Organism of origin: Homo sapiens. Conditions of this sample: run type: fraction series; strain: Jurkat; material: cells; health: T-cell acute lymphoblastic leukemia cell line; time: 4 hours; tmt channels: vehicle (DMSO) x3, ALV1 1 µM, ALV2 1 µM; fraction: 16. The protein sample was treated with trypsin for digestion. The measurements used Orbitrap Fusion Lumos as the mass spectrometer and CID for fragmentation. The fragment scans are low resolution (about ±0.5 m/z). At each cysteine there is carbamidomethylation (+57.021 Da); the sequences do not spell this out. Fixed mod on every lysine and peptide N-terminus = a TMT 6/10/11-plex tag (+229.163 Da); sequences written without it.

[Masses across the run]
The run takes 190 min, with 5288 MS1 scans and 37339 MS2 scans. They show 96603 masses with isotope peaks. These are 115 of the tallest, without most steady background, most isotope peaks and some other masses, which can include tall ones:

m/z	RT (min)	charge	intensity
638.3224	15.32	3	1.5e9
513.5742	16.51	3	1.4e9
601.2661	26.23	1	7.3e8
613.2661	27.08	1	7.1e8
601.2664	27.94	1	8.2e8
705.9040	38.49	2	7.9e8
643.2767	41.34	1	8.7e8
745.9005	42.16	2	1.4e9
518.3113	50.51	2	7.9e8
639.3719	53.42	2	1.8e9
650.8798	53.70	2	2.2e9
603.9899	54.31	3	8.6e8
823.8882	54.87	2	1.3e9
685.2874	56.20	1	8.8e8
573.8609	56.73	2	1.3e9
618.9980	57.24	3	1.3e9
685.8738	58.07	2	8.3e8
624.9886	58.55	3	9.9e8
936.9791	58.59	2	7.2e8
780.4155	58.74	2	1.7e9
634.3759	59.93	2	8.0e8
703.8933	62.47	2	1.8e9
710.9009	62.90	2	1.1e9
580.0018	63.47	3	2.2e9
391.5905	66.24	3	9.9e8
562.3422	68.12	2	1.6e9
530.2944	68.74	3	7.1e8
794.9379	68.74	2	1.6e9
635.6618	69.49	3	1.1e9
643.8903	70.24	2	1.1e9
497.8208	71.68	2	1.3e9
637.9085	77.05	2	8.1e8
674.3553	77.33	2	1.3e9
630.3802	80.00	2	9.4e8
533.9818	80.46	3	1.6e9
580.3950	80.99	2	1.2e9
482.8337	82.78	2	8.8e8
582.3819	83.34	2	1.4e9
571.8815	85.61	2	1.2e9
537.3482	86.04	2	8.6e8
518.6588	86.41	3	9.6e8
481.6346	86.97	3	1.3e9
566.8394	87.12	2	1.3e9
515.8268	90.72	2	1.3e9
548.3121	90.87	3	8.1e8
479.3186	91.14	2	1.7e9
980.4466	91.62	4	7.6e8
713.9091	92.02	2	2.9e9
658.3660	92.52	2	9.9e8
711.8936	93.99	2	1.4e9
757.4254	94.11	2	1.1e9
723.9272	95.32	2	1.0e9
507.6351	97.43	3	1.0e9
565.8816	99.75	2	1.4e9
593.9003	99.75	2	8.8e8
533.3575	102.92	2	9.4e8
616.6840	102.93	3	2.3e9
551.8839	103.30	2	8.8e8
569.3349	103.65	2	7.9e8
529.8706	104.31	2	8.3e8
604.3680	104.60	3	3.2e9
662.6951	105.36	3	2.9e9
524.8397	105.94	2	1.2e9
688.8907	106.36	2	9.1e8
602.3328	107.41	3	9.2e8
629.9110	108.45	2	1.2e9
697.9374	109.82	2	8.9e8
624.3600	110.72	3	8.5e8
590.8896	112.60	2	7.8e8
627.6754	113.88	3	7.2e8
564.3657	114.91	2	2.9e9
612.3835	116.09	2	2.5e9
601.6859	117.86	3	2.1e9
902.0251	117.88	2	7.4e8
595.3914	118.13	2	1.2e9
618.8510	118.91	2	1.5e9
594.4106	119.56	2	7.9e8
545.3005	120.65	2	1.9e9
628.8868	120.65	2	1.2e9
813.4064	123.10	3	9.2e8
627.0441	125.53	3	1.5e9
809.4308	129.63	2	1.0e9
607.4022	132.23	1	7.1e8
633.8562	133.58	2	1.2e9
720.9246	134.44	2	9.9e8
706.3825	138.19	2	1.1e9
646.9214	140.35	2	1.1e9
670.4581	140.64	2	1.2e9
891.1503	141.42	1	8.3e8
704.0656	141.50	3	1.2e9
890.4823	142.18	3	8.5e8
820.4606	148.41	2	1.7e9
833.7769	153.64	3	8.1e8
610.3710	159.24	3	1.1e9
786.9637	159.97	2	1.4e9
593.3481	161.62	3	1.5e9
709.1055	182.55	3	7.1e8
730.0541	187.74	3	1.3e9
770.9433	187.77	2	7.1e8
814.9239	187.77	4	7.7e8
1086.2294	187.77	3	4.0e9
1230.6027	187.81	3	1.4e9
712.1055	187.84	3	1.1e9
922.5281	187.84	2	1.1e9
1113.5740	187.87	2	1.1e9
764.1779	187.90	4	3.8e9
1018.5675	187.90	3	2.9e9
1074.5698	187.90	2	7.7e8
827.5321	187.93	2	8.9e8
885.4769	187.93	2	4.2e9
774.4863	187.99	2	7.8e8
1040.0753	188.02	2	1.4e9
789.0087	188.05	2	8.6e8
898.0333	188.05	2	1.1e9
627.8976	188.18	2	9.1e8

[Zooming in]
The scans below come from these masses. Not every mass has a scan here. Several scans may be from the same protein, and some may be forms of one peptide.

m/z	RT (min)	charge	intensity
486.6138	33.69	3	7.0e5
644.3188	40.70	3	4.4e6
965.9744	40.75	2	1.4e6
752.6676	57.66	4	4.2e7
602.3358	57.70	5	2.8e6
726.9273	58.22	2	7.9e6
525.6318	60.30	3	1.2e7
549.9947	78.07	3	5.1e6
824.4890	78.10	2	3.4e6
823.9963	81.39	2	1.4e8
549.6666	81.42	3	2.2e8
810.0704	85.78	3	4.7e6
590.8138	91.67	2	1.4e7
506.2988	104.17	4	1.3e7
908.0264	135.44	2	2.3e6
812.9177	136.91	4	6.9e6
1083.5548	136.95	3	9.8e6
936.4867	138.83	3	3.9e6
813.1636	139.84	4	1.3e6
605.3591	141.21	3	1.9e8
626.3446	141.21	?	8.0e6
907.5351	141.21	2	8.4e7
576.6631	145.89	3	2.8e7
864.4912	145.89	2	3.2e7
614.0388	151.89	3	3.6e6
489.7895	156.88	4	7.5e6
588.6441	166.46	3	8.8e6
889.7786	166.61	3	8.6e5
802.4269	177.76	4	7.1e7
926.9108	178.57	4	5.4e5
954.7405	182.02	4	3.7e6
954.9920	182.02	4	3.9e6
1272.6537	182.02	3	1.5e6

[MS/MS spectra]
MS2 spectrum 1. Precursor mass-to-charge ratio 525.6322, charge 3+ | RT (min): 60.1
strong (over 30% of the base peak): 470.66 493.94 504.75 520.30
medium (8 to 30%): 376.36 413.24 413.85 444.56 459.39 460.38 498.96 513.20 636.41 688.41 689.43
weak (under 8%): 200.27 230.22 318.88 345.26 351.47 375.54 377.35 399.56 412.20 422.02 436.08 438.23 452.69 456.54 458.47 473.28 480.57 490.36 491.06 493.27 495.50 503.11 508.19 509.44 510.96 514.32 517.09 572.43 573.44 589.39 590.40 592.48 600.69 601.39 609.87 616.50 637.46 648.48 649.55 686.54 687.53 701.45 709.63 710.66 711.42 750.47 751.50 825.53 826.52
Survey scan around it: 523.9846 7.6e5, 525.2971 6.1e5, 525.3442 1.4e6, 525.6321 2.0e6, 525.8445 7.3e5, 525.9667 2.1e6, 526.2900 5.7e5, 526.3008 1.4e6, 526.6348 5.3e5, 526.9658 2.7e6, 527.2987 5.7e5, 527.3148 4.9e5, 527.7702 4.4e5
Marked peaks:
- 470.66: b6^2
- 493.94: y6^2
- 413.24: b5^2
- 688.41: b4
- 636.41: y3
- 376.36: y1
- 444.56: y5^2
- 750.47: y4
- 825.53: b5
- 589.39: b3
- 377.35: y1 iso1
- 345.26: b1
Suggested sequence: DLMVHNIM[+15.9949]K
Chance of being right: 95%
Source protein: Nucleolar protein 9 (NOP9, Q86U38)

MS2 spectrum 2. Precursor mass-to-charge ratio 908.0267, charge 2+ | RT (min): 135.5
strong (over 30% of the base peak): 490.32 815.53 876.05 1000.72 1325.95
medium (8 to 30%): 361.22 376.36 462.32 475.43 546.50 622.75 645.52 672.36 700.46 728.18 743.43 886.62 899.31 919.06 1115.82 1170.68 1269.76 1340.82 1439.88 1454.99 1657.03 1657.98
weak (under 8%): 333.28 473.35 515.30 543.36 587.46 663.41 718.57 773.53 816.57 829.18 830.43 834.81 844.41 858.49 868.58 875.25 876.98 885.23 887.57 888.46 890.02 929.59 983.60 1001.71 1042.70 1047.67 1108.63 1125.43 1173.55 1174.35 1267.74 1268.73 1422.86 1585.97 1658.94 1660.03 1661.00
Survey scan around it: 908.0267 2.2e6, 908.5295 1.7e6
Marked peaks:
- 815.53: b5
- 1000.72: y7
- 1325.95: y10
- 490.32: b2
- 886.62: y6
- 1115.82: y8
- 1439.88: b11
- 376.36: y1
- 546.50: y3
- 899.31: parent-H2O^2
- 672.36: a4
- 700.46: b4
- 475.43: y2
- 1269.76: b9
- 361.22: b1
- 1340.82: b10
- 1170.68: b8
- 645.52: y4
- 728.18: y11^2
- 462.32: a2
- 1454.99: y11
- 929.59: b6
- 773.53: y5
- 1042.70: b7
- 868.58: y6-H2O
- 1001.71: y7 iso1
- 983.60: y7-NH3
- 587.46: b3
- 473.35: b2-NH3
- 887.57: y6 iso1
- 333.28: a1
- 816.57: b5 iso1
- 663.41: y10^2
- 1422.86: b11-NH3
Suggested sequence: MEPLN[+0.9840]NLQVAVK
Chance of being right: 95%
Source protein: AP-2 complex subunit beta (AP2B1, P63010) (or a close relative)

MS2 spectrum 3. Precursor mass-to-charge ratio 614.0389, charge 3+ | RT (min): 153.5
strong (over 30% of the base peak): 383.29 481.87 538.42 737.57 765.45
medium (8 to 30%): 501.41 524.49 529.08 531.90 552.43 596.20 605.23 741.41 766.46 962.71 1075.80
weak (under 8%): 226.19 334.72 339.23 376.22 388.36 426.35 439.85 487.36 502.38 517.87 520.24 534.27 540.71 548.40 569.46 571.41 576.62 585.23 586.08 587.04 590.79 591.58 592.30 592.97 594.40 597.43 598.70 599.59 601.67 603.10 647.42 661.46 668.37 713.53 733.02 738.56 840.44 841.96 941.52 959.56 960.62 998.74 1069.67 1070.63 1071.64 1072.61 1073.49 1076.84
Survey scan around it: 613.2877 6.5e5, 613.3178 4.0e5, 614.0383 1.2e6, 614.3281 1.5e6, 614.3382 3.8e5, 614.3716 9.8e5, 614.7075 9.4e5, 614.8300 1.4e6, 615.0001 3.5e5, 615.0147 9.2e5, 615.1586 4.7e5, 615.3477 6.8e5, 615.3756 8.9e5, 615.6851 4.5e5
Marked peaks:
- 765.45: y7
- 538.42: b8^2
- 383.29: y7^2
- 737.57: b5
- 481.87: b7^2
- 552.43: y10^2
- 1075.80: b8
- 962.71: b7
- 741.41: b12^2
- 766.46: y7 iso1
- 668.37: y6
- 569.46: b3
- 587.04: b9^2
- 571.41: y5
- 439.85: y8^2
- 738.56: b5 iso1
- 1076.84: b8 iso1
Suggested sequence: LILPAPQIPPPNNAR
Chance of being right: 90%
Source protein: AT-rich interactive domain-containing protein 2 (ARID2, Q68CP9)

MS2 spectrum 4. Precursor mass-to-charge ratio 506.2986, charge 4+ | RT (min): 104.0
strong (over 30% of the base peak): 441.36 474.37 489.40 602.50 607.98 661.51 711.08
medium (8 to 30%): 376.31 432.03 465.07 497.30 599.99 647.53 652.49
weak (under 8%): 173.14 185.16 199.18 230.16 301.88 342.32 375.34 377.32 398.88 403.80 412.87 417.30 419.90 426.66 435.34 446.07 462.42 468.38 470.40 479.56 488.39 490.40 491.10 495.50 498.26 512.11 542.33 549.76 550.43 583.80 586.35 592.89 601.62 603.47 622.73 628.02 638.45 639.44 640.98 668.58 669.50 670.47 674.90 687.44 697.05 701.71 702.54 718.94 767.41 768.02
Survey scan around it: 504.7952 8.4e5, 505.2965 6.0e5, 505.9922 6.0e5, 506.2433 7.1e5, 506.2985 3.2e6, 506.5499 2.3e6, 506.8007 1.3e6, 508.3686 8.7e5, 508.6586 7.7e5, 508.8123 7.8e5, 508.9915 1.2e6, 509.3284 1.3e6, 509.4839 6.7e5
Marked peaks:
- 661.51: b9^2
- 489.40: y2
- 474.37: b10^3
- 602.50: y3
- 441.36: b9^3
- 711.08: b10^2
- 376.31: y1
- 652.49: b9-H2O^2
- 599.99: y8^2
- 603.47: y3 iso1
- 550.43: y7^2
- 490.40: y2 iso1
- 592.89: b8^2
- 687.44: b4
- 668.58: y9^2
- 377.32: y1 iso1
- 767.41: b11^2
- 470.40: y6^2
Suggested sequence: WLGTHVCTHVILK
Chance of being right: 99%
Source protein: Lysosomal acid lipase/cholesteryl ester hydrolase (LIPA, P38571)

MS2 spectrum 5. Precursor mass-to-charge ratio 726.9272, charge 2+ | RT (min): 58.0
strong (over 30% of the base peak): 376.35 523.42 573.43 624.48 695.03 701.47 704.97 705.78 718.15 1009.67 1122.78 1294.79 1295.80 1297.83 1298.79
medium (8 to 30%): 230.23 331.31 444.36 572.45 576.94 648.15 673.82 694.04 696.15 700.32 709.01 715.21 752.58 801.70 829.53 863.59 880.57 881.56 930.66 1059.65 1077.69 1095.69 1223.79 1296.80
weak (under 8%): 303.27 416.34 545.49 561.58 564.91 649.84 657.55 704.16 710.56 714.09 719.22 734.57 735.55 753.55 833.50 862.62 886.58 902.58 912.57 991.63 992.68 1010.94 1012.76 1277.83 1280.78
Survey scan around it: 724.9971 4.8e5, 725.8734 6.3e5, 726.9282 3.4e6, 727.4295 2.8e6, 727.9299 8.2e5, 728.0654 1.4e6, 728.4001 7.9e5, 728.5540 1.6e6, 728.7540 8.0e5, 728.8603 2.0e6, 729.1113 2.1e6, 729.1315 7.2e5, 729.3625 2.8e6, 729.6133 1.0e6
Marked peaks:
- 718.15: parent-H2O^2
- 573.43: b3
- 1122.78: y7
- 1009.67: y6
- 624.48: y3
- 701.47: b4
- 376.35: y1
- 523.42: y2
- 752.58: y4
- 880.57: y5
- 829.53: b5
- 930.66: b6
- 331.31: b1
- 444.36: b2
- 1077.69: b7
- 881.56: y5 iso1
- 863.59: y5-NH3
- 1059.65: b7-H2O
- 416.34: a2
- 735.55: y4-NH3
- 545.49: a3
- 991.63: y6-H2O
- 862.62: y5-H2O
- 912.57: b6-H2O
- 753.55: y4 iso1
- 303.27: a1
- 734.57: y4-H2O
- 902.58: a6
Suggested sequence: TLQ[+0.9840]QQTFK
Chance of being right: 85%
Not ruled out: TLQQ[+0.9840]QTFK [15%]
Too few site-determining ions to place the modification firmly.
Source protein: UV excision repair protein RAD23 homolog A (RAD23A, P54725) (or a close relative)

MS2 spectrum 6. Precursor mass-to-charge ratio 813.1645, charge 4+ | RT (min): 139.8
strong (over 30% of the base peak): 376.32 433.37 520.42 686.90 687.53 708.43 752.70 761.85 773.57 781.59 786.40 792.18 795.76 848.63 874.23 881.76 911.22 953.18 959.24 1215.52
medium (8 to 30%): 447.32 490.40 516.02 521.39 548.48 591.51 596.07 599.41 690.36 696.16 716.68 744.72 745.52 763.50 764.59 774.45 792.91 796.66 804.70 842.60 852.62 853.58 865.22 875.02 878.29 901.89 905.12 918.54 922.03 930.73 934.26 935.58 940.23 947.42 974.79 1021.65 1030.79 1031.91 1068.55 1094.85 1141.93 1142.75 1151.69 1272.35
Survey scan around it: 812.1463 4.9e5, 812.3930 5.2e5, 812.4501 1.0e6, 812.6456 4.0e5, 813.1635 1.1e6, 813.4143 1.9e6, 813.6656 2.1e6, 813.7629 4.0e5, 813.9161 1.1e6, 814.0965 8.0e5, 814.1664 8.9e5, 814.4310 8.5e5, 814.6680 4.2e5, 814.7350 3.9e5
Marked peaks:
- 520.42: y3
- 881.76: b14^2
- 874.23: y16^2
- 376.32: y1
- 687.53: b4
- 773.57: y14^2
- 433.37: y2
- 930.73: y17^2
- 591.51: y4
- 1094.85: b18^2
- 763.50: y6
- 521.39: y3 iso1
- 1030.79: y19^2
Suggested sequence: IQSETNQCSLISNGPSLELGEN[+0.9840]GASGK
Chance of being right: 45%
Not ruled out: IQSETNQCSLISN[+0.9840]GPSLELGENGASGK [25%]; IQSETN[+0.9840]QCSLISNGPSLELGENGASGK [10%]; none of these [20%]
Too few site-determining ions to place the modification firmly.
Source protein: AT-rich interactive domain-containing protein 2 (ARID2, Q68CP9), if the peptide is right

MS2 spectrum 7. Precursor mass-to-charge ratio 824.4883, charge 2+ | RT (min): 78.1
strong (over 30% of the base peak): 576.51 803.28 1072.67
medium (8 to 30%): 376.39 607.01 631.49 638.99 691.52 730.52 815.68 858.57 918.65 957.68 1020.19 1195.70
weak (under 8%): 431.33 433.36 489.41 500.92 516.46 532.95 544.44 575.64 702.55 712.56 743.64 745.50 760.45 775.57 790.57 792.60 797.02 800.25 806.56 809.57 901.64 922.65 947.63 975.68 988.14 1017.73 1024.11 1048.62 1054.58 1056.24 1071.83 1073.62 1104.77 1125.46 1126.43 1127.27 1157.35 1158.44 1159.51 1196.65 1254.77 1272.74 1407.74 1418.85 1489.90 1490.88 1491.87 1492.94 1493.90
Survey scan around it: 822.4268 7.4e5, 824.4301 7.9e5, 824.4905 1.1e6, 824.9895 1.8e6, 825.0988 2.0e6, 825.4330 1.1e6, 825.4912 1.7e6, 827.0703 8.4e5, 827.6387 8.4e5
Marked peaks:
- 576.51: y3
- 1072.67: b9
- 691.52: y4
- 957.68: b8
- 858.57: b7
- 815.68: parent-H2O^2
- 376.39: y1
- 730.52: b6
- 631.49: b5
- 918.65: y6
- 1104.77: y8
- 544.44: b4
- 790.57: y5
- 1272.74: b11
- 1017.73: y7
- 1073.62: b9 iso1
- 431.33: b3
- 489.41: y2
- 712.56: b6-H2O
- 516.46: a4
- 901.64: y6-NH3
- 702.55: a6
- 1254.77: b11-H2O
- 1054.58: b9-H2O
Suggested sequence: GGSISVQVN[+0.9840]SIK
Chance of being right: 99%
Source protein: Nucleolar and coiled-body phosphoprotein 1 (NOLC1, Q14978)

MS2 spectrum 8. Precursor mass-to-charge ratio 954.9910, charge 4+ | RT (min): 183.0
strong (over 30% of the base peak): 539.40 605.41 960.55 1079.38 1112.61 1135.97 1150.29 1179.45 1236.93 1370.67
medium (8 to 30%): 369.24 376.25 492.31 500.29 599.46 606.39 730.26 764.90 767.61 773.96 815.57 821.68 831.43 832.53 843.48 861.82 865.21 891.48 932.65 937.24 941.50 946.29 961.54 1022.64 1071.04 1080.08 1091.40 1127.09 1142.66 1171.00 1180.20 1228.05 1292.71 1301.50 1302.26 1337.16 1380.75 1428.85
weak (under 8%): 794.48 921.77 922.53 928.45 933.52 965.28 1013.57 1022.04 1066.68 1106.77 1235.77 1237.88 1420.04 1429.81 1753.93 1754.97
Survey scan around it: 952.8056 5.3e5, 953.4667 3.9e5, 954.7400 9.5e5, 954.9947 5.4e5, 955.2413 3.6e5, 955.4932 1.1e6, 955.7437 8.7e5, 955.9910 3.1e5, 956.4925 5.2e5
Marked peaks:
- 1079.38: y19^2
- 1236.93: y22^2
- 960.55: b6
- 1135.97: y20^2
- 1179.45: y21^2
- 605.41: b3
- 1301.50: y23^2
- 831.43: b5
- 961.54: b6 iso1
- 815.57: y14^2
- 369.24: y3
- 492.31: b2
- 865.21: y15^2
- 1428.85: y26^2
- 832.53: b5 iso1
- 1337.16: y24^2
- 606.39: b3 iso1
- 773.96: b12^2
- 921.77: y16^2
- 1022.04: y18^2
- 965.28: y17^2
- 1420.04: y26-H2O^2
Suggested sequence: FDLPEEPSAEDSINNSLVQLQASHQQQVLPPR as its M+1 isotope
Chance of being right: 70%
Not ruled out: FDLPEEPSAEDSIN[+0.9840]NSLVQLQASHQQQVLPPR [10%]; FDLPEEPSAEDSINN[+0.9840]SLVQLQASHQQQVLPPR [10%]
Deamidation and a 13C precursor both add about 1 Da.
Source protein: Myb-related protein B (MYBL2, P10244)

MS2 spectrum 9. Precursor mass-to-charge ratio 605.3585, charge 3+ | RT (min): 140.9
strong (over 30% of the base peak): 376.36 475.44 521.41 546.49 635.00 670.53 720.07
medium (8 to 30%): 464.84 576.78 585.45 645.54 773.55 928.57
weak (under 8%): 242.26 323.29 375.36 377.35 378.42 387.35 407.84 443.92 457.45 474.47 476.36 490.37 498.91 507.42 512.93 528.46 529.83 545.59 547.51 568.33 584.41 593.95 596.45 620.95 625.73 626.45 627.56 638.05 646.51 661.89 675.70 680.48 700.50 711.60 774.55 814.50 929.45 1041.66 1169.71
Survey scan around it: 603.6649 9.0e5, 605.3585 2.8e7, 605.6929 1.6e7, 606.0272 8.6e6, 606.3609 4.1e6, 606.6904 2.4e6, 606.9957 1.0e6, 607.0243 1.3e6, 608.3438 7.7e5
Against scan 2, the neutral mass is about 0.99 Da lighter. Shared peaks include scan 2's b2, b4, y1, y2, y3, y4 and y5.
Marked peaks:
- 635.00: b9^2
- 670.53: b10^2
- 720.07: b11^2
- 546.49: y3
- 376.36: y1
- 521.41: b7^2
- 475.44: y2
- 585.45: b8^2
- 645.54: y4
- 773.55: y5
- 464.84: b6^2
- 576.78: b8-H2O^2 or b8-NH3^2
- 928.57: b6
- 1041.66: b7
- 490.37: b2
- 387.35: y5^2
- 700.50: b4
- 814.50: b5
- 528.46: y3-H2O
- 476.36: y2 iso1
- 1169.71: b8
- 547.51: y3 iso1
- 377.35: y1 iso1
- 646.51: y4 iso1
- 774.55: y5 iso1
- 929.45: b6 iso1
Suggested sequence: MEPLNNLQVAVK
Chance of being right: 99%
Source protein: AP-2 complex subunit beta (AP2B1, P63010) (or a close relative)

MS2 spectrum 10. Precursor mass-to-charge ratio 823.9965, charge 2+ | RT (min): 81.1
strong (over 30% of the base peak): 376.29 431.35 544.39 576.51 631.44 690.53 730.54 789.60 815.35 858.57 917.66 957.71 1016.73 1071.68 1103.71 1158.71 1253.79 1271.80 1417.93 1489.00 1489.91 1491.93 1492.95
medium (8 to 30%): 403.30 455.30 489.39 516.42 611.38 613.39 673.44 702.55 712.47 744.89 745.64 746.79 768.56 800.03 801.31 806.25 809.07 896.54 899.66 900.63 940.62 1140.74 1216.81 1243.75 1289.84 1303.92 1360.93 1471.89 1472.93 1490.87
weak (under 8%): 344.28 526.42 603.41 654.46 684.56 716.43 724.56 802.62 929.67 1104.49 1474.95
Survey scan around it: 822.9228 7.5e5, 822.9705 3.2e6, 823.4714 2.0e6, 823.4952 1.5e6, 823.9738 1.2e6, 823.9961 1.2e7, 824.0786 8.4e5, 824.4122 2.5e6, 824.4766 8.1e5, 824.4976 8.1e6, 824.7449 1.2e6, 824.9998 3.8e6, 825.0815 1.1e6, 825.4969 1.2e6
Against scan 7, the neutral mass is about 0.98 Da lighter. Shared peaks include that scan's b4, b5, b6, b7, b8, y1, y2 and y3.
Marked peaks:
- 815.35: parent-H2O^2
- 376.29: y1
- 1103.71: y8
- 690.53: y4
- 917.66: y6
- 858.57: b7
- 957.71: b8
- 631.44: b5
- 1271.80: b11
- 730.54: b6
- 789.60: y5
- 544.39: b4
- 576.51: y3
- 1158.71: b10
- 1071.68: b9
- 431.35: b3
- 1016.73: y7
- 1253.79: b11-H2O
- 516.42: a4
- 712.47: b6-H2O
- 489.39: y2
- 702.55: a6
- 900.63: y6-NH3
- 1216.81: y9
- 403.30: a3
- 940.62: b8-NH3
- 1303.92: y10
- 613.39: b5-H2O
- 1140.74: b10-H2O
- 1360.93: y11
- 899.66: y6-H2O
- 673.44: y4-NH3
- 603.41: a5
- 929.67: a8
- 526.42: b4-H2O
- 344.28: b2
Suggested sequence: GGSISVQVNSIK
Chance of being right: 99%
Source protein: Nucleolar and coiled-body phosphoprotein 1 (NOLC1, Q14978)

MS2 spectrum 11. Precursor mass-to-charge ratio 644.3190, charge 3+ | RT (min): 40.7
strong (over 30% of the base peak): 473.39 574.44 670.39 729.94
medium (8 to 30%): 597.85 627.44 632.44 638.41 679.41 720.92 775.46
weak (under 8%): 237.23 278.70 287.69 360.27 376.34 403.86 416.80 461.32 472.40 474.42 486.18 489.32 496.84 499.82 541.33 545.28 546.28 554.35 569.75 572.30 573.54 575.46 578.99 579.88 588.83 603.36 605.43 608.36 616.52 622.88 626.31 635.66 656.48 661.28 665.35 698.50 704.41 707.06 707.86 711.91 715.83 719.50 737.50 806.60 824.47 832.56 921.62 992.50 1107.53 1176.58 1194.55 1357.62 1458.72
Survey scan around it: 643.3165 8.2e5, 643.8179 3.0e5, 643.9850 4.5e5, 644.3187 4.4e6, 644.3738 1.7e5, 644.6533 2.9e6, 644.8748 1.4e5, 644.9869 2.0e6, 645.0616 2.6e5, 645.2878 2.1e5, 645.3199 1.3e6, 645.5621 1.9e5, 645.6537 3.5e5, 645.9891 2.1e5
Marked peaks:
- 729.94: b12^2
- 473.39: y2
- 670.39: b11-H2O^2
- 574.44: y3
- 720.92: b12-H2O^2
- 597.85: b10^2
- 638.41: parent-H2O^3
- 679.41: b11^2
- 775.46: b6
- 588.83: b10-H2O^2
- 737.50: y4
- 704.41: b5
- 237.23: y2^2
- 719.50: y4-H2O
- 1194.55: b10
- 554.35: b9^2
- 376.34: y1
- 1176.58: b10-H2O
- 1107.53: b9
- 474.42: y2 iso1
- 992.50: b8
- 461.32: a2
- 489.32: b2
- 832.56: b7
- 806.60: y5-H2O
- 1357.62: b11
- 496.84: b8^2
- 1458.72: b12
- 921.62: y6-H2O
- 416.80: b7^2
- 824.47: y5
- 578.99: y8^2
- 603.36: b4
- 575.46: y3 iso1
Suggested sequence: CVGGTAGCDSYTPK
Chance of being right: 99%
Source protein: Store-operated calcium entry-associated regulatory factor (SARAF, Q96BY9)

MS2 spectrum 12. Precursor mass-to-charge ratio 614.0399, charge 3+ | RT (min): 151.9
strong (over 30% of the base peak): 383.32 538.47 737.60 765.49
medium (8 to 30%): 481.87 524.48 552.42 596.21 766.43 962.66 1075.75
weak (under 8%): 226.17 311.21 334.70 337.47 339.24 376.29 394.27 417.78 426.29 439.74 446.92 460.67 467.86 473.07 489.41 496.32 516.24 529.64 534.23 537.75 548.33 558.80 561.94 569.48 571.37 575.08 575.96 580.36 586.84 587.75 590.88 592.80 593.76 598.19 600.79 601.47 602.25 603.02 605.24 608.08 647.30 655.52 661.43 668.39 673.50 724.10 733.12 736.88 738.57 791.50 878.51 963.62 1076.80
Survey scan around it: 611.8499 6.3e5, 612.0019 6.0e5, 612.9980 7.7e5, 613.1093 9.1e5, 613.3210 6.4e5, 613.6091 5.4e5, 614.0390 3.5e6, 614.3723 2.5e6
Same precursor as scan 3, but 2 min earlier. Shared peaks include scan 3's b8^2, b9^2, y5, y6, y7, y7^2, y8^2 and y10^2.
Marked peaks:
- 765.49: y7
- 538.47: b8^2
- 383.32: y7^2
- 737.60: b5
- 481.87: b7^2
- 1075.75: b8
- 552.42: y10^2
- 962.66: b7
- 766.43: y7 iso1
- 334.70: y6^2
- 668.39: y6
- 569.48: b3
- 571.37: y5
- 439.74: y8^2
- 586.84: b9^2
- 1076.80: b8 iso1
- 878.51: y8
- 738.57: b5 iso1
- 963.62: b7 iso1
Suggested sequence: LILPAPQIPPPNNAR
Chance of being right: 99%
Source protein: AT-rich interactive domain-containing protein 2 (ARID2, Q68CP9)

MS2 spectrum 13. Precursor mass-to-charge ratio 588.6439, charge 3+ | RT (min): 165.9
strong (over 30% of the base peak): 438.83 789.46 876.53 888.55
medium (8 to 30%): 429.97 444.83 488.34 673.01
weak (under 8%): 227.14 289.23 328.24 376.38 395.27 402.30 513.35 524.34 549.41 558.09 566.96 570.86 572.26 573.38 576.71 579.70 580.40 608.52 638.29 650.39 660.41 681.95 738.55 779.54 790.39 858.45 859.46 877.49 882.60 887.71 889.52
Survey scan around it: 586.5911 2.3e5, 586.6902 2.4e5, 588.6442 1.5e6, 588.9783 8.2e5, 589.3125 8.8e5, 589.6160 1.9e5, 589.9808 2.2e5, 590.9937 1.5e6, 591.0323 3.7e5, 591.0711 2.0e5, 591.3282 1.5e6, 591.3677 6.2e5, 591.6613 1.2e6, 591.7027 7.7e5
Marked peaks:
- 438.83: y7^2
- 888.55: b6
- 876.53: y7
- 789.46: b5
- 444.83: b6^2
- 429.97: y7-H2O^2
- 673.01: b10-H2O^2
- 488.34: y8^2
- 889.52: b6 iso1
- 395.27: b5^2
- 877.49: y7 iso1
- 790.39: b5 iso1
- 549.41: y4
- 650.39: y5
- 402.30: y3
- 738.55: b11^2
- 858.45: y7-H2O
- 779.54: y6
- 681.95: b10^2
- 660.41: b4
- 513.35: b3
- 859.46: y7-H2O iso1
Suggested sequence: PADFEVPETFLNR
Chance of being right: 99%
Source protein: Nucleolar protein 9 (NOP9, Q86U38)

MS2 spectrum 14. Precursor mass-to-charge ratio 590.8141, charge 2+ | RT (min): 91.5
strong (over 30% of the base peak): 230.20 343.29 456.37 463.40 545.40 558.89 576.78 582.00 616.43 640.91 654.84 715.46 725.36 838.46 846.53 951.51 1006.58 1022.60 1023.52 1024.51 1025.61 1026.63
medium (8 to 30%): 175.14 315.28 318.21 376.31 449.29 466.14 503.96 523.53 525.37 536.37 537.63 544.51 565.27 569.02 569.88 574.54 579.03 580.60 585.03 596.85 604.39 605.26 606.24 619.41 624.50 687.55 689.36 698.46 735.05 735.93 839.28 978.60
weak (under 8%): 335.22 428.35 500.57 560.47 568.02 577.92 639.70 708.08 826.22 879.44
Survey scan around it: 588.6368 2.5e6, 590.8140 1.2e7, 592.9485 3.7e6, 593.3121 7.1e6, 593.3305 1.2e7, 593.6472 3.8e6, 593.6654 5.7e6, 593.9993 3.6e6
Marked peaks:
- 838.46: y6
- 846.53: b5
- 715.46: b4
- 725.36: y5
- 343.29: b1
- 616.43: b3
- 1006.58: b6
- 456.37: b2
- 582.00: parent-H2O^2
- 449.29: y3-NH3
- 318.21: y2-NH3
- 315.28: a1
- 565.27: y4
- 466.14: y3
- 978.60: a6
- 175.14: y1
- 839.28: y6 iso1
- 428.35: a2
- 335.22: y2
Suggested sequence: LLCVMCR
Chance of being right: 99%
Source protein: Tripartite motif-containing protein 26 (TRIM26, Q12899)

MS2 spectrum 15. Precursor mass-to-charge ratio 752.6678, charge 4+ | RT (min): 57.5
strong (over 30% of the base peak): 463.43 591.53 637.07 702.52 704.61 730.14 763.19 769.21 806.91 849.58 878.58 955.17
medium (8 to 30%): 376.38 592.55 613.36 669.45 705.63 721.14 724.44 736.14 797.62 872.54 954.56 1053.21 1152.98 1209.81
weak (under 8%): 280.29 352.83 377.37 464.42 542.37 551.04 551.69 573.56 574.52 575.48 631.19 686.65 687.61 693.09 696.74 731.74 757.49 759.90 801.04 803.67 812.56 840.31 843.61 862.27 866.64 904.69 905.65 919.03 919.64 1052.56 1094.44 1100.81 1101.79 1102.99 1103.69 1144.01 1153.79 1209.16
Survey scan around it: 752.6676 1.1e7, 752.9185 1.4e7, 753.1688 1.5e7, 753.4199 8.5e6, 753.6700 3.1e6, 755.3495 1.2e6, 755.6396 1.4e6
Marked peaks:
- 849.58: b21^3 or b6-NH3
- 806.91: b20^3
- 878.58: b22^3
- 591.53: y3
- 637.07: y15^3 or b15^3
- 463.43: y2
- 702.52: b17^3
- 769.21: b19^3
- 704.61: y4
- 954.56: b15^2 or y15^2
- 736.14: b18^3
- 1152.98: b19^2
- 376.38: y1
- 592.55: y3 iso1
- 705.63: y4 iso1
- 669.45: b16^3
- 613.36: b14^3
- 464.42: y2 iso1
- 574.52: y3-NH3
- 904.69: y6
- 573.56: y3-H2O
- 803.67: y5
- 687.61: y4-NH3
- 862.27: b13^2
- 866.64: b6
- 919.03: b14^2
- 575.48: y3-NH3 iso1
- 377.37: y1 iso1
- 686.65: y4-H2O
- 905.65: y6 iso1
Suggested sequence: IPQNPSPHTHQQQNAPVTVIQSK
Chance of being right: 99%
Source protein: AT-rich interactive domain-containing protein 2 (ARID2, Q68CP9)

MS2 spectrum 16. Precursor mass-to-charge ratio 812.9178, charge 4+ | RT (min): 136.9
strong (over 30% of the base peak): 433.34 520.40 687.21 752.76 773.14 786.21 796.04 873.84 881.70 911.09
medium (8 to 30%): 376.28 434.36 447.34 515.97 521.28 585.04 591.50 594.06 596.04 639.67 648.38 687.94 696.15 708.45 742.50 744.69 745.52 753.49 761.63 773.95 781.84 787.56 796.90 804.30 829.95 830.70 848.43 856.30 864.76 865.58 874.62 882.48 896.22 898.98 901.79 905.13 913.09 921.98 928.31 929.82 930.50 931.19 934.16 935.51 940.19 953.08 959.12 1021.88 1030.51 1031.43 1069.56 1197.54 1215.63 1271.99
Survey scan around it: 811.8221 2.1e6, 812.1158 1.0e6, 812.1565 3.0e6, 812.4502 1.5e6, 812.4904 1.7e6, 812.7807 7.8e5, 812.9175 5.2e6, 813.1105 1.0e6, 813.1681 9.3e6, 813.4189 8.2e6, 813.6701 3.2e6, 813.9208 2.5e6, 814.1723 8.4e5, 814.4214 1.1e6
Marked peaks:
- 873.84: y16^2
- 520.40: y3
- 881.70: b14^2
- 433.34: y2
- 796.04: b12^2
- 773.14: y14^2
- 744.69: y13^2
- 696.15: y12^2 or b10^2
- 596.04: y10^2 or b8^2
- 376.28: y1
- 521.28: y3 iso1
- 434.36: y2 iso1
- 591.50: y4
- 648.38: y5
- 829.95: y15^2
Suggested sequence: IQSETNQCSLISNGPSLELGENGASGK
Chance of being right: 99%
Source protein: AT-rich interactive domain-containing protein 2 (ARID2, Q68CP9)

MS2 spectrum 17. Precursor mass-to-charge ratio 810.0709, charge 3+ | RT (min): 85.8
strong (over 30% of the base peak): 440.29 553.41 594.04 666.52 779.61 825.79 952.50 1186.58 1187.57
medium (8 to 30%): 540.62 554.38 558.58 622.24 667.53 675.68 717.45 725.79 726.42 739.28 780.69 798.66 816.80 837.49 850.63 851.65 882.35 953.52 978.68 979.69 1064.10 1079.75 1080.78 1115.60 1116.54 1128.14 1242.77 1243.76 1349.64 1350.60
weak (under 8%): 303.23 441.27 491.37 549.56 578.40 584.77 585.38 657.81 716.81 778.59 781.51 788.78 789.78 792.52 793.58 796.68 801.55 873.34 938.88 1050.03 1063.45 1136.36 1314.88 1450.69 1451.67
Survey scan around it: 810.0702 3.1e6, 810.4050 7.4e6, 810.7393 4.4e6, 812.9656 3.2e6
Marked peaks:
- 825.79: b14^2
- 1186.58: b10
- 553.41: y4
- 666.52: y5
- 1187.57: b10 iso1
- 952.50: b8
- 440.29: y3
- 594.04: b10^2
- 779.61: y6
- 850.63: y7
- 1079.75: y9
- 780.69: y6 iso1
- 978.68: y8
- 953.52: b8 iso1
- 667.53: y5 iso1
- 675.68: b11^2 or y18^3
- 1350.60: b11 iso1
- 1115.60: b9
- 851.65: y7 iso1
- 554.38: y4 iso1
- 1349.64: b11
- 882.35: b15^2
- 979.69: y8 iso1
- 1116.54: b9 iso1
- 622.24: y10^2
- 739.28: y12^2
- 725.79: b12^2
- 540.62: y9^2
- 1242.77: y10
- 837.49: b7
- 303.23: y2
- 441.27: y3 iso1
- 578.40: b4
- 716.81: b12-H2O^2
- 796.68: y13^2
- 1451.67: b12 iso1
- 491.37: b3
- 1450.69: b12
- 584.77: b10-H2O^2
Suggested sequence: SSSSGSDDYAYTQALLLHQR
Chance of being right: 99%
Source protein: TGF-beta-activated kinase 1 and MAP3K7-binding protein 3 (TAB3, Q8N5C8)

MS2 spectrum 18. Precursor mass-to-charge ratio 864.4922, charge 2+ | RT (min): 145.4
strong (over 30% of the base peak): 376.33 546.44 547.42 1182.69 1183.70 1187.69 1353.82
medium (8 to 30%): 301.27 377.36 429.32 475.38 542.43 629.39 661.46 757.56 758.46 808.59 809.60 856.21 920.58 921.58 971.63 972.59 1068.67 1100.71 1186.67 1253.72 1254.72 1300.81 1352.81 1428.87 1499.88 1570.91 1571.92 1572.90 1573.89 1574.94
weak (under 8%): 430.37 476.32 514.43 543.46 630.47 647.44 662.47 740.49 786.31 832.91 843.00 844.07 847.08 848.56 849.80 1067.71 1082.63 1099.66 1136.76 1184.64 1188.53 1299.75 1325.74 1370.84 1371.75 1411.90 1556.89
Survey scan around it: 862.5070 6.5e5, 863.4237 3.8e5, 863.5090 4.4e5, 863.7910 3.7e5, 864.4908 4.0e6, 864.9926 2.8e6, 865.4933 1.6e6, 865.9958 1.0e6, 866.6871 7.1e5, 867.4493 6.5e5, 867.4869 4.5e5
Marked peaks:
- 546.44: y3
- 1182.69: b8
- 547.42: y3 iso1
- 376.33: y1
- 429.32: b2
- 757.56: b5
- 1186.67: y8
- 542.43: b3
- 808.59: y5
- 971.63: y6
- 475.38: y2
- 920.58: b6
- 661.46: y4
- 629.39: b4
- 377.36: y1 iso1
- 758.46: b5 iso1
- 1253.72: b9
- 301.27: b1
- 1352.81: b10
- 543.46: b3 iso1
- 1082.63: y7-NH3
- 514.43: a3
- 662.47: y4 iso1
- 1067.71: b7
- 630.47: b4 iso1
- 1099.66: y7
- 430.37: b2 iso1
- 1299.75: y9
- 476.32: y2 iso1
- 740.49: b5-NH3
Suggested sequence: AQLSQYFDAVK
Chance of being right: 99%
Source protein: WW domain-binding protein 11 (WBP11, Q9Y2W2)

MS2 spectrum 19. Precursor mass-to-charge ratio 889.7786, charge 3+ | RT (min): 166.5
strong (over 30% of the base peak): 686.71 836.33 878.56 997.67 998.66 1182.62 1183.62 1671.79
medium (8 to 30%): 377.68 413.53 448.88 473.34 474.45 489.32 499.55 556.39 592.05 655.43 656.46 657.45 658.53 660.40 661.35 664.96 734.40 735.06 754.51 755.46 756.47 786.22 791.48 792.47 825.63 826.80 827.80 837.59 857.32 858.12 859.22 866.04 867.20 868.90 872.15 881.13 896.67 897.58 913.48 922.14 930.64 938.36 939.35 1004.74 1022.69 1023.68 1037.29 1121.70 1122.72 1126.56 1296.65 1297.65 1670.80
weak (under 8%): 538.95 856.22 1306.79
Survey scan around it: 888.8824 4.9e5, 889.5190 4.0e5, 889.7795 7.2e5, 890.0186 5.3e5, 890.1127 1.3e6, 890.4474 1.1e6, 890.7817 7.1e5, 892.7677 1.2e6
Marked peaks:
- 836.33: y13^2
- 997.67: b9
- 878.56: b8-H2O
- 998.66: b9 iso1
- 686.71: b12^2
- 1182.62: y9
- 655.43: b5
- 791.48: y6
- 754.51: b6
- 939.35: b16^2
- 499.55: b9^2
- 413.53: b7^2
- 825.63: b7
- 896.67: b8
- 592.05: y9^2
- 660.40: y5
- 1670.80: y13
- 938.36: y7
- 792.47: y6 iso1
- 656.46: b5 iso1
- 1296.65: y10
- 826.80: b7 iso1
- 556.39: b4
- 897.58: b8 iso1
- 1297.65: y10 iso1
- 1004.74: b17^2
- 661.35: y5 iso1
- 755.46: b6 iso1
- 922.14: y15^2
- 538.95: b10-H2O^2
Suggested sequence: SAPAVVAATPNYNPFFMNEQNR
Chance of being right: 99%
Source protein: TGF-beta-activated kinase 1 and MAP3K7-binding protein 3 (TAB3, Q8N5C8)

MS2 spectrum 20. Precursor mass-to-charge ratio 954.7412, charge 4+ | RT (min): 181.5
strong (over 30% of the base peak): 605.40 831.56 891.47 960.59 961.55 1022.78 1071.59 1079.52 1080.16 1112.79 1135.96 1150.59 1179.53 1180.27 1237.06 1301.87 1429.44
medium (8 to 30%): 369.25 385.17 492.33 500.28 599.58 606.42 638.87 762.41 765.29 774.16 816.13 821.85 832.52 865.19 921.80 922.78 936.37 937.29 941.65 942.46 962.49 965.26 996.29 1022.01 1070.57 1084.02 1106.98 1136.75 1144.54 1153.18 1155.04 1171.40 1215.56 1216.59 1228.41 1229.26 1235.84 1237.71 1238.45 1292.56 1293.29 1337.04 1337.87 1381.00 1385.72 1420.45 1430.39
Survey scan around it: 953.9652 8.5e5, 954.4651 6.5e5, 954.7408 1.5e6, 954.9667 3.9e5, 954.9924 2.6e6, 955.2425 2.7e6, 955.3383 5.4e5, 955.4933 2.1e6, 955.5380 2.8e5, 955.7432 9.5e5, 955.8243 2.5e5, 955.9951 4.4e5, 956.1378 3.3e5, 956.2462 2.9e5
Marked peaks:
- 1079.52: y19^2
- 1237.06: y22^2
- 960.59: b6
- 605.40: b3
- 1071.59: y29^3
- 1179.53: y21^2
- 831.56: b5
- 961.55: b6 iso1
- 1135.96: y20^2
- 891.47: y24^3
- 492.33: b2
- 369.25: y3
- 832.52: b5 iso1
- 865.19: y15^2
- 1022.01: y18^2
- 1337.04: y24^2
- 606.42: b3 iso1
- 921.80: y16^2
- 1144.54: b8
- 1215.56: b9
- 965.26: y17^2
- 1216.59: b9 iso1
Suggested sequence: FDLPEEPSAEDSINNSLVQLQASHQQQVLPPR
Chance of being right: 90%
Source protein: Myb-related protein B (MYBL2, P10244)

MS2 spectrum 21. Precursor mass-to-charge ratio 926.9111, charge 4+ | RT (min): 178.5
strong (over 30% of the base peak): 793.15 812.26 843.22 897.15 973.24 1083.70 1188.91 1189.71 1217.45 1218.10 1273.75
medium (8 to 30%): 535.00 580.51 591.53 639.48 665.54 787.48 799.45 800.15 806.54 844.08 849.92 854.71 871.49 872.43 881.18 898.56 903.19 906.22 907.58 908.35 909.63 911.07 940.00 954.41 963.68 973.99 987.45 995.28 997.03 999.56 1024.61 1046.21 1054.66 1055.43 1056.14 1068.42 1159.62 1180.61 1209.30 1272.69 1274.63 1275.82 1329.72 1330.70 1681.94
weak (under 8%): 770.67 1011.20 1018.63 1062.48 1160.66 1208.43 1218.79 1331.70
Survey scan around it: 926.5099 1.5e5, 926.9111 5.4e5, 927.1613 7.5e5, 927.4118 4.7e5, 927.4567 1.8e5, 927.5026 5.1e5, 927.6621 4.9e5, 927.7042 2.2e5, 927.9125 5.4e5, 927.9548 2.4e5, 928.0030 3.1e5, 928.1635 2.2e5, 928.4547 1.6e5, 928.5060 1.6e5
Marked peaks:
- 793.15: y18^3
- 843.22: y12^2
- 1217.45: y19^2
- 973.24: y14^2
- 1188.91: y18^2
- 1273.75: y20^2
- 1272.69: b8
- 1330.70: b9 iso1
- 1329.72: b9
- 871.49: b5
- 999.56: b6
- 907.58: y13^2
- 1054.66: y15^2
- 1159.62: b7 or y8-H2O
- 987.45: y6-H2O
- 898.56: y13-H2O^2
- 881.18: b13^2
- 872.43: b5 iso1
- 639.48: b3
- 1011.20: b15^2
Suggested sequence: FFDMTQCIGPNGYMEPYCSTACMNSHK
Chance of being right: 90%
Source protein: Zinc finger MYM-type protein 2 (ZMYM2, Q9UBW7)

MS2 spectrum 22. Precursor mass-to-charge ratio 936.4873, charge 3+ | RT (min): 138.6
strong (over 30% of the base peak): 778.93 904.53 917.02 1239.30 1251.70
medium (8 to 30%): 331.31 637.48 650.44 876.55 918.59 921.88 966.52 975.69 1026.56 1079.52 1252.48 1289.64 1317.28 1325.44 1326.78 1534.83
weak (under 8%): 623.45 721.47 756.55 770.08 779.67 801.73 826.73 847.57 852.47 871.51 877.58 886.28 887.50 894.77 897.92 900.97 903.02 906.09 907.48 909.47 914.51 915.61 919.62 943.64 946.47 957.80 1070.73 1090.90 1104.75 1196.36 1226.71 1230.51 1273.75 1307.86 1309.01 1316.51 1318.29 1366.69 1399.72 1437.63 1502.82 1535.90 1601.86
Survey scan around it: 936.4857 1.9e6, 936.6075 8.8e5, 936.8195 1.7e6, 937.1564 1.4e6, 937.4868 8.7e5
Relative to scan 13, this peptide measures about 1043.53 Da heavier. Shared peaks include that scan's y5 and y7. Shifted by that mass, divided by the ion's charge: that scan's b5^2 to 917.02 (b12^2 here), b6^2 to 966.52 (b13^2 here).
Marked peaks:
- 778.93: b10^2
- 1239.30: y19^2
- 1251.70: y10
- 917.02: b12^2
- 876.55: y7
- 966.52: b13^2
- 1534.83: y13
- 975.69: y8
- 637.48: b7^2
- 1079.52: b15^2
- 1317.28: b19^2
- 650.44: y5
- 1026.56: y15^2
- 331.31: b1
- 756.55: b5
- 721.47: b9^2
- 877.58: y7 iso1
- 1104.75: y9
- 1437.63: y12
- 852.47: b11^2
- 1366.69: y11
- 1535.90: y13 iso1
- 1273.75: b7
- 1070.73: b15-H2O^2
Suggested sequence: TPAQECKPADFEVPETFLNR
Chance of being right: 99%
Source protein: Nucleolar protein 9 (NOP9, Q86U38)

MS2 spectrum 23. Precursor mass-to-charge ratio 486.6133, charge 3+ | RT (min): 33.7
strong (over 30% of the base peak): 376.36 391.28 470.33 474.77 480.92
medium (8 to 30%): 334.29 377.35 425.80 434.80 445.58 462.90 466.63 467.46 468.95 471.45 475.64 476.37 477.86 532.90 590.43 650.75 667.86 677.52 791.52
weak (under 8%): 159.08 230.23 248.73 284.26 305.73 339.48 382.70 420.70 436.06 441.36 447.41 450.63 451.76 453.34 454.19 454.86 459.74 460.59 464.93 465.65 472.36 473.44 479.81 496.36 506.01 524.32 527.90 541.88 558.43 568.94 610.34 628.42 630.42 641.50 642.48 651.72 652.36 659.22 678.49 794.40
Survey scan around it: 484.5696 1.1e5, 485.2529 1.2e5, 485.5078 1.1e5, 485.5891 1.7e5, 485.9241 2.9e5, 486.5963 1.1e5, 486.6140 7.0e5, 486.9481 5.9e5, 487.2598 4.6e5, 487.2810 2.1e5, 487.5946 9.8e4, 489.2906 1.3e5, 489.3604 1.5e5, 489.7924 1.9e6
Marked peaks:
- 480.92: parent-H2O^3
- 391.28: b4^2
- 376.36: y1
- 677.52: y4
- 476.37: b6-H2O^2
- 434.80: b5^2
- 590.43: y3
- 334.29: b3^2
- 791.52: y5
- 425.80: b5-H2O^2
- 532.90: b7-H2O^2
- 377.35: y1 iso1
- 453.34: a2
- 541.88: b7^2
- 159.08: imm(W)
- 339.48: y4^2
- 678.49: y4 iso1
Suggested sequence: NHWNSTIK
Chance of being right: 95%
Source protein: Myb-related protein B (MYBL2, P10244)

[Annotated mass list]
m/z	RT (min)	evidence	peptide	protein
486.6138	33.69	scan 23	NHWNSTIK	MYBL2
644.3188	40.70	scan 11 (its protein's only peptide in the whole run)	CVGGTAGCDSYTPK	SARAF (rests on one peptide)
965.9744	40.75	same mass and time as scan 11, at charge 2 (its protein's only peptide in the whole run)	CVGGTAGCDSYTPK	SARAF (rests on one peptide)
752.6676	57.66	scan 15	IPQNPSPHTHQQQNAPVTVIQSK	ARID2
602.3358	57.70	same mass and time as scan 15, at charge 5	IPQNPSPHTHQQQNAPVTVIQSK	ARID2
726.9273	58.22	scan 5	TLQ[+0.9840]QQTFK (site uncertain)	RAD23A (or a close relative)
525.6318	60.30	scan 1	DLMVHNIM[+15.9949]K	NOP9
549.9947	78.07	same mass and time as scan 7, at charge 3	GGSISVQVN[+0.9840]SIK	NOLC1
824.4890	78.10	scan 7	GGSISVQVN[+0.9840]SIK	NOLC1
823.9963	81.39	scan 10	GGSISVQVNSIK	NOLC1
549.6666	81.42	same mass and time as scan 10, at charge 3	GGSISVQVNSIK	NOLC1
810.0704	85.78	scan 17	SSSSGSDDYAYTQALLLHQR	TAB3
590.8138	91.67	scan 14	LLCVMCR	TRIM26
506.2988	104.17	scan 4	WLGTHVCTHVILK	LIPA
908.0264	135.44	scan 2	MEPLN[+0.9840]NLQVAVK	AP2B1 (or a close relative)
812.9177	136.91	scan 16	IQSETNQCSLISNGPSLELGENGASGK	ARID2
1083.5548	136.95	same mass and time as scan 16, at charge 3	IQSETNQCSLISNGPSLELGENGASGK	ARID2
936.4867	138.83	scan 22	TPAQECKPADFEVPETFLNR	NOP9
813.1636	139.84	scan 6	IQSETNQCSLISNGPSLELGEN[+0.9840]GASGK (only a guess)	ARID2, if the peptide is right
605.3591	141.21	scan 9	MEPLNNLQVAVK	AP2B1 (or a close relative)
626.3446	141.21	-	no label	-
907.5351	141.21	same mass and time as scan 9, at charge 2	MEPLNNLQVAVK	AP2B1 (or a close relative)
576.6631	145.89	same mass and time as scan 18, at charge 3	AQLSQYFDAVK	WBP11
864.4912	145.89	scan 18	AQLSQYFDAVK	WBP11
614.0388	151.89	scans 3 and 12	LILPAPQIPPPNNAR	ARID2
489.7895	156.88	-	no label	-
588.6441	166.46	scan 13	PADFEVPETFLNR	NOP9
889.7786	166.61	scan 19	SAPAVVAATPNYNPFFMNEQNR	TAB3
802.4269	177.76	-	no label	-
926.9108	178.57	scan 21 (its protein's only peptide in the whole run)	FFDMTQCIGPNGYMEPYCSTACMNSHK	ZMYM2 (rests on one peptide)
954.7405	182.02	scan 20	FDLPEEPSAEDSINNSLVQLQASHQQQVLPPR	MYBL2
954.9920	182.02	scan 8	FDLPEEPSAEDSINNSLVQLQASHQQQVLPPR as its M+1 isotope (uncertain)	MYBL2
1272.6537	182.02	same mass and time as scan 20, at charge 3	FDLPEEPSAEDSINNSLVQLQASHQQQVLPPR	MYBL2

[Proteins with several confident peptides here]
- Scans 1, 13 and 22: 3 peptides of Nucleolar protein 9 (NOP9, Q86U38). These scans cover residues 83-91 and 237-256 of its 636 residues.
- Scans 3, 12, 15 and 16: 3 peptides of AT-rich interactive domain-containing protein 2 (ARID2, Q68CP9). These scans cover residues 684-706, 1077-1091 and 1312-1338 of its 1835 residues. Scan 6 may belong here too.
- Scans 8, 20 and 23: 2 peptides of Myb-related protein B (MYBL2, P10244). These scans cover residues 174-181 and 328-359 of its 700 residues.
- Scans 17 and 19: 2 peptides of TGF-beta-activated kinase 1 and MAP3K7-binding protein 3 (TAB3, Q8N5C8). These scans cover residues 126-147 and 504-523 of its 712 residues.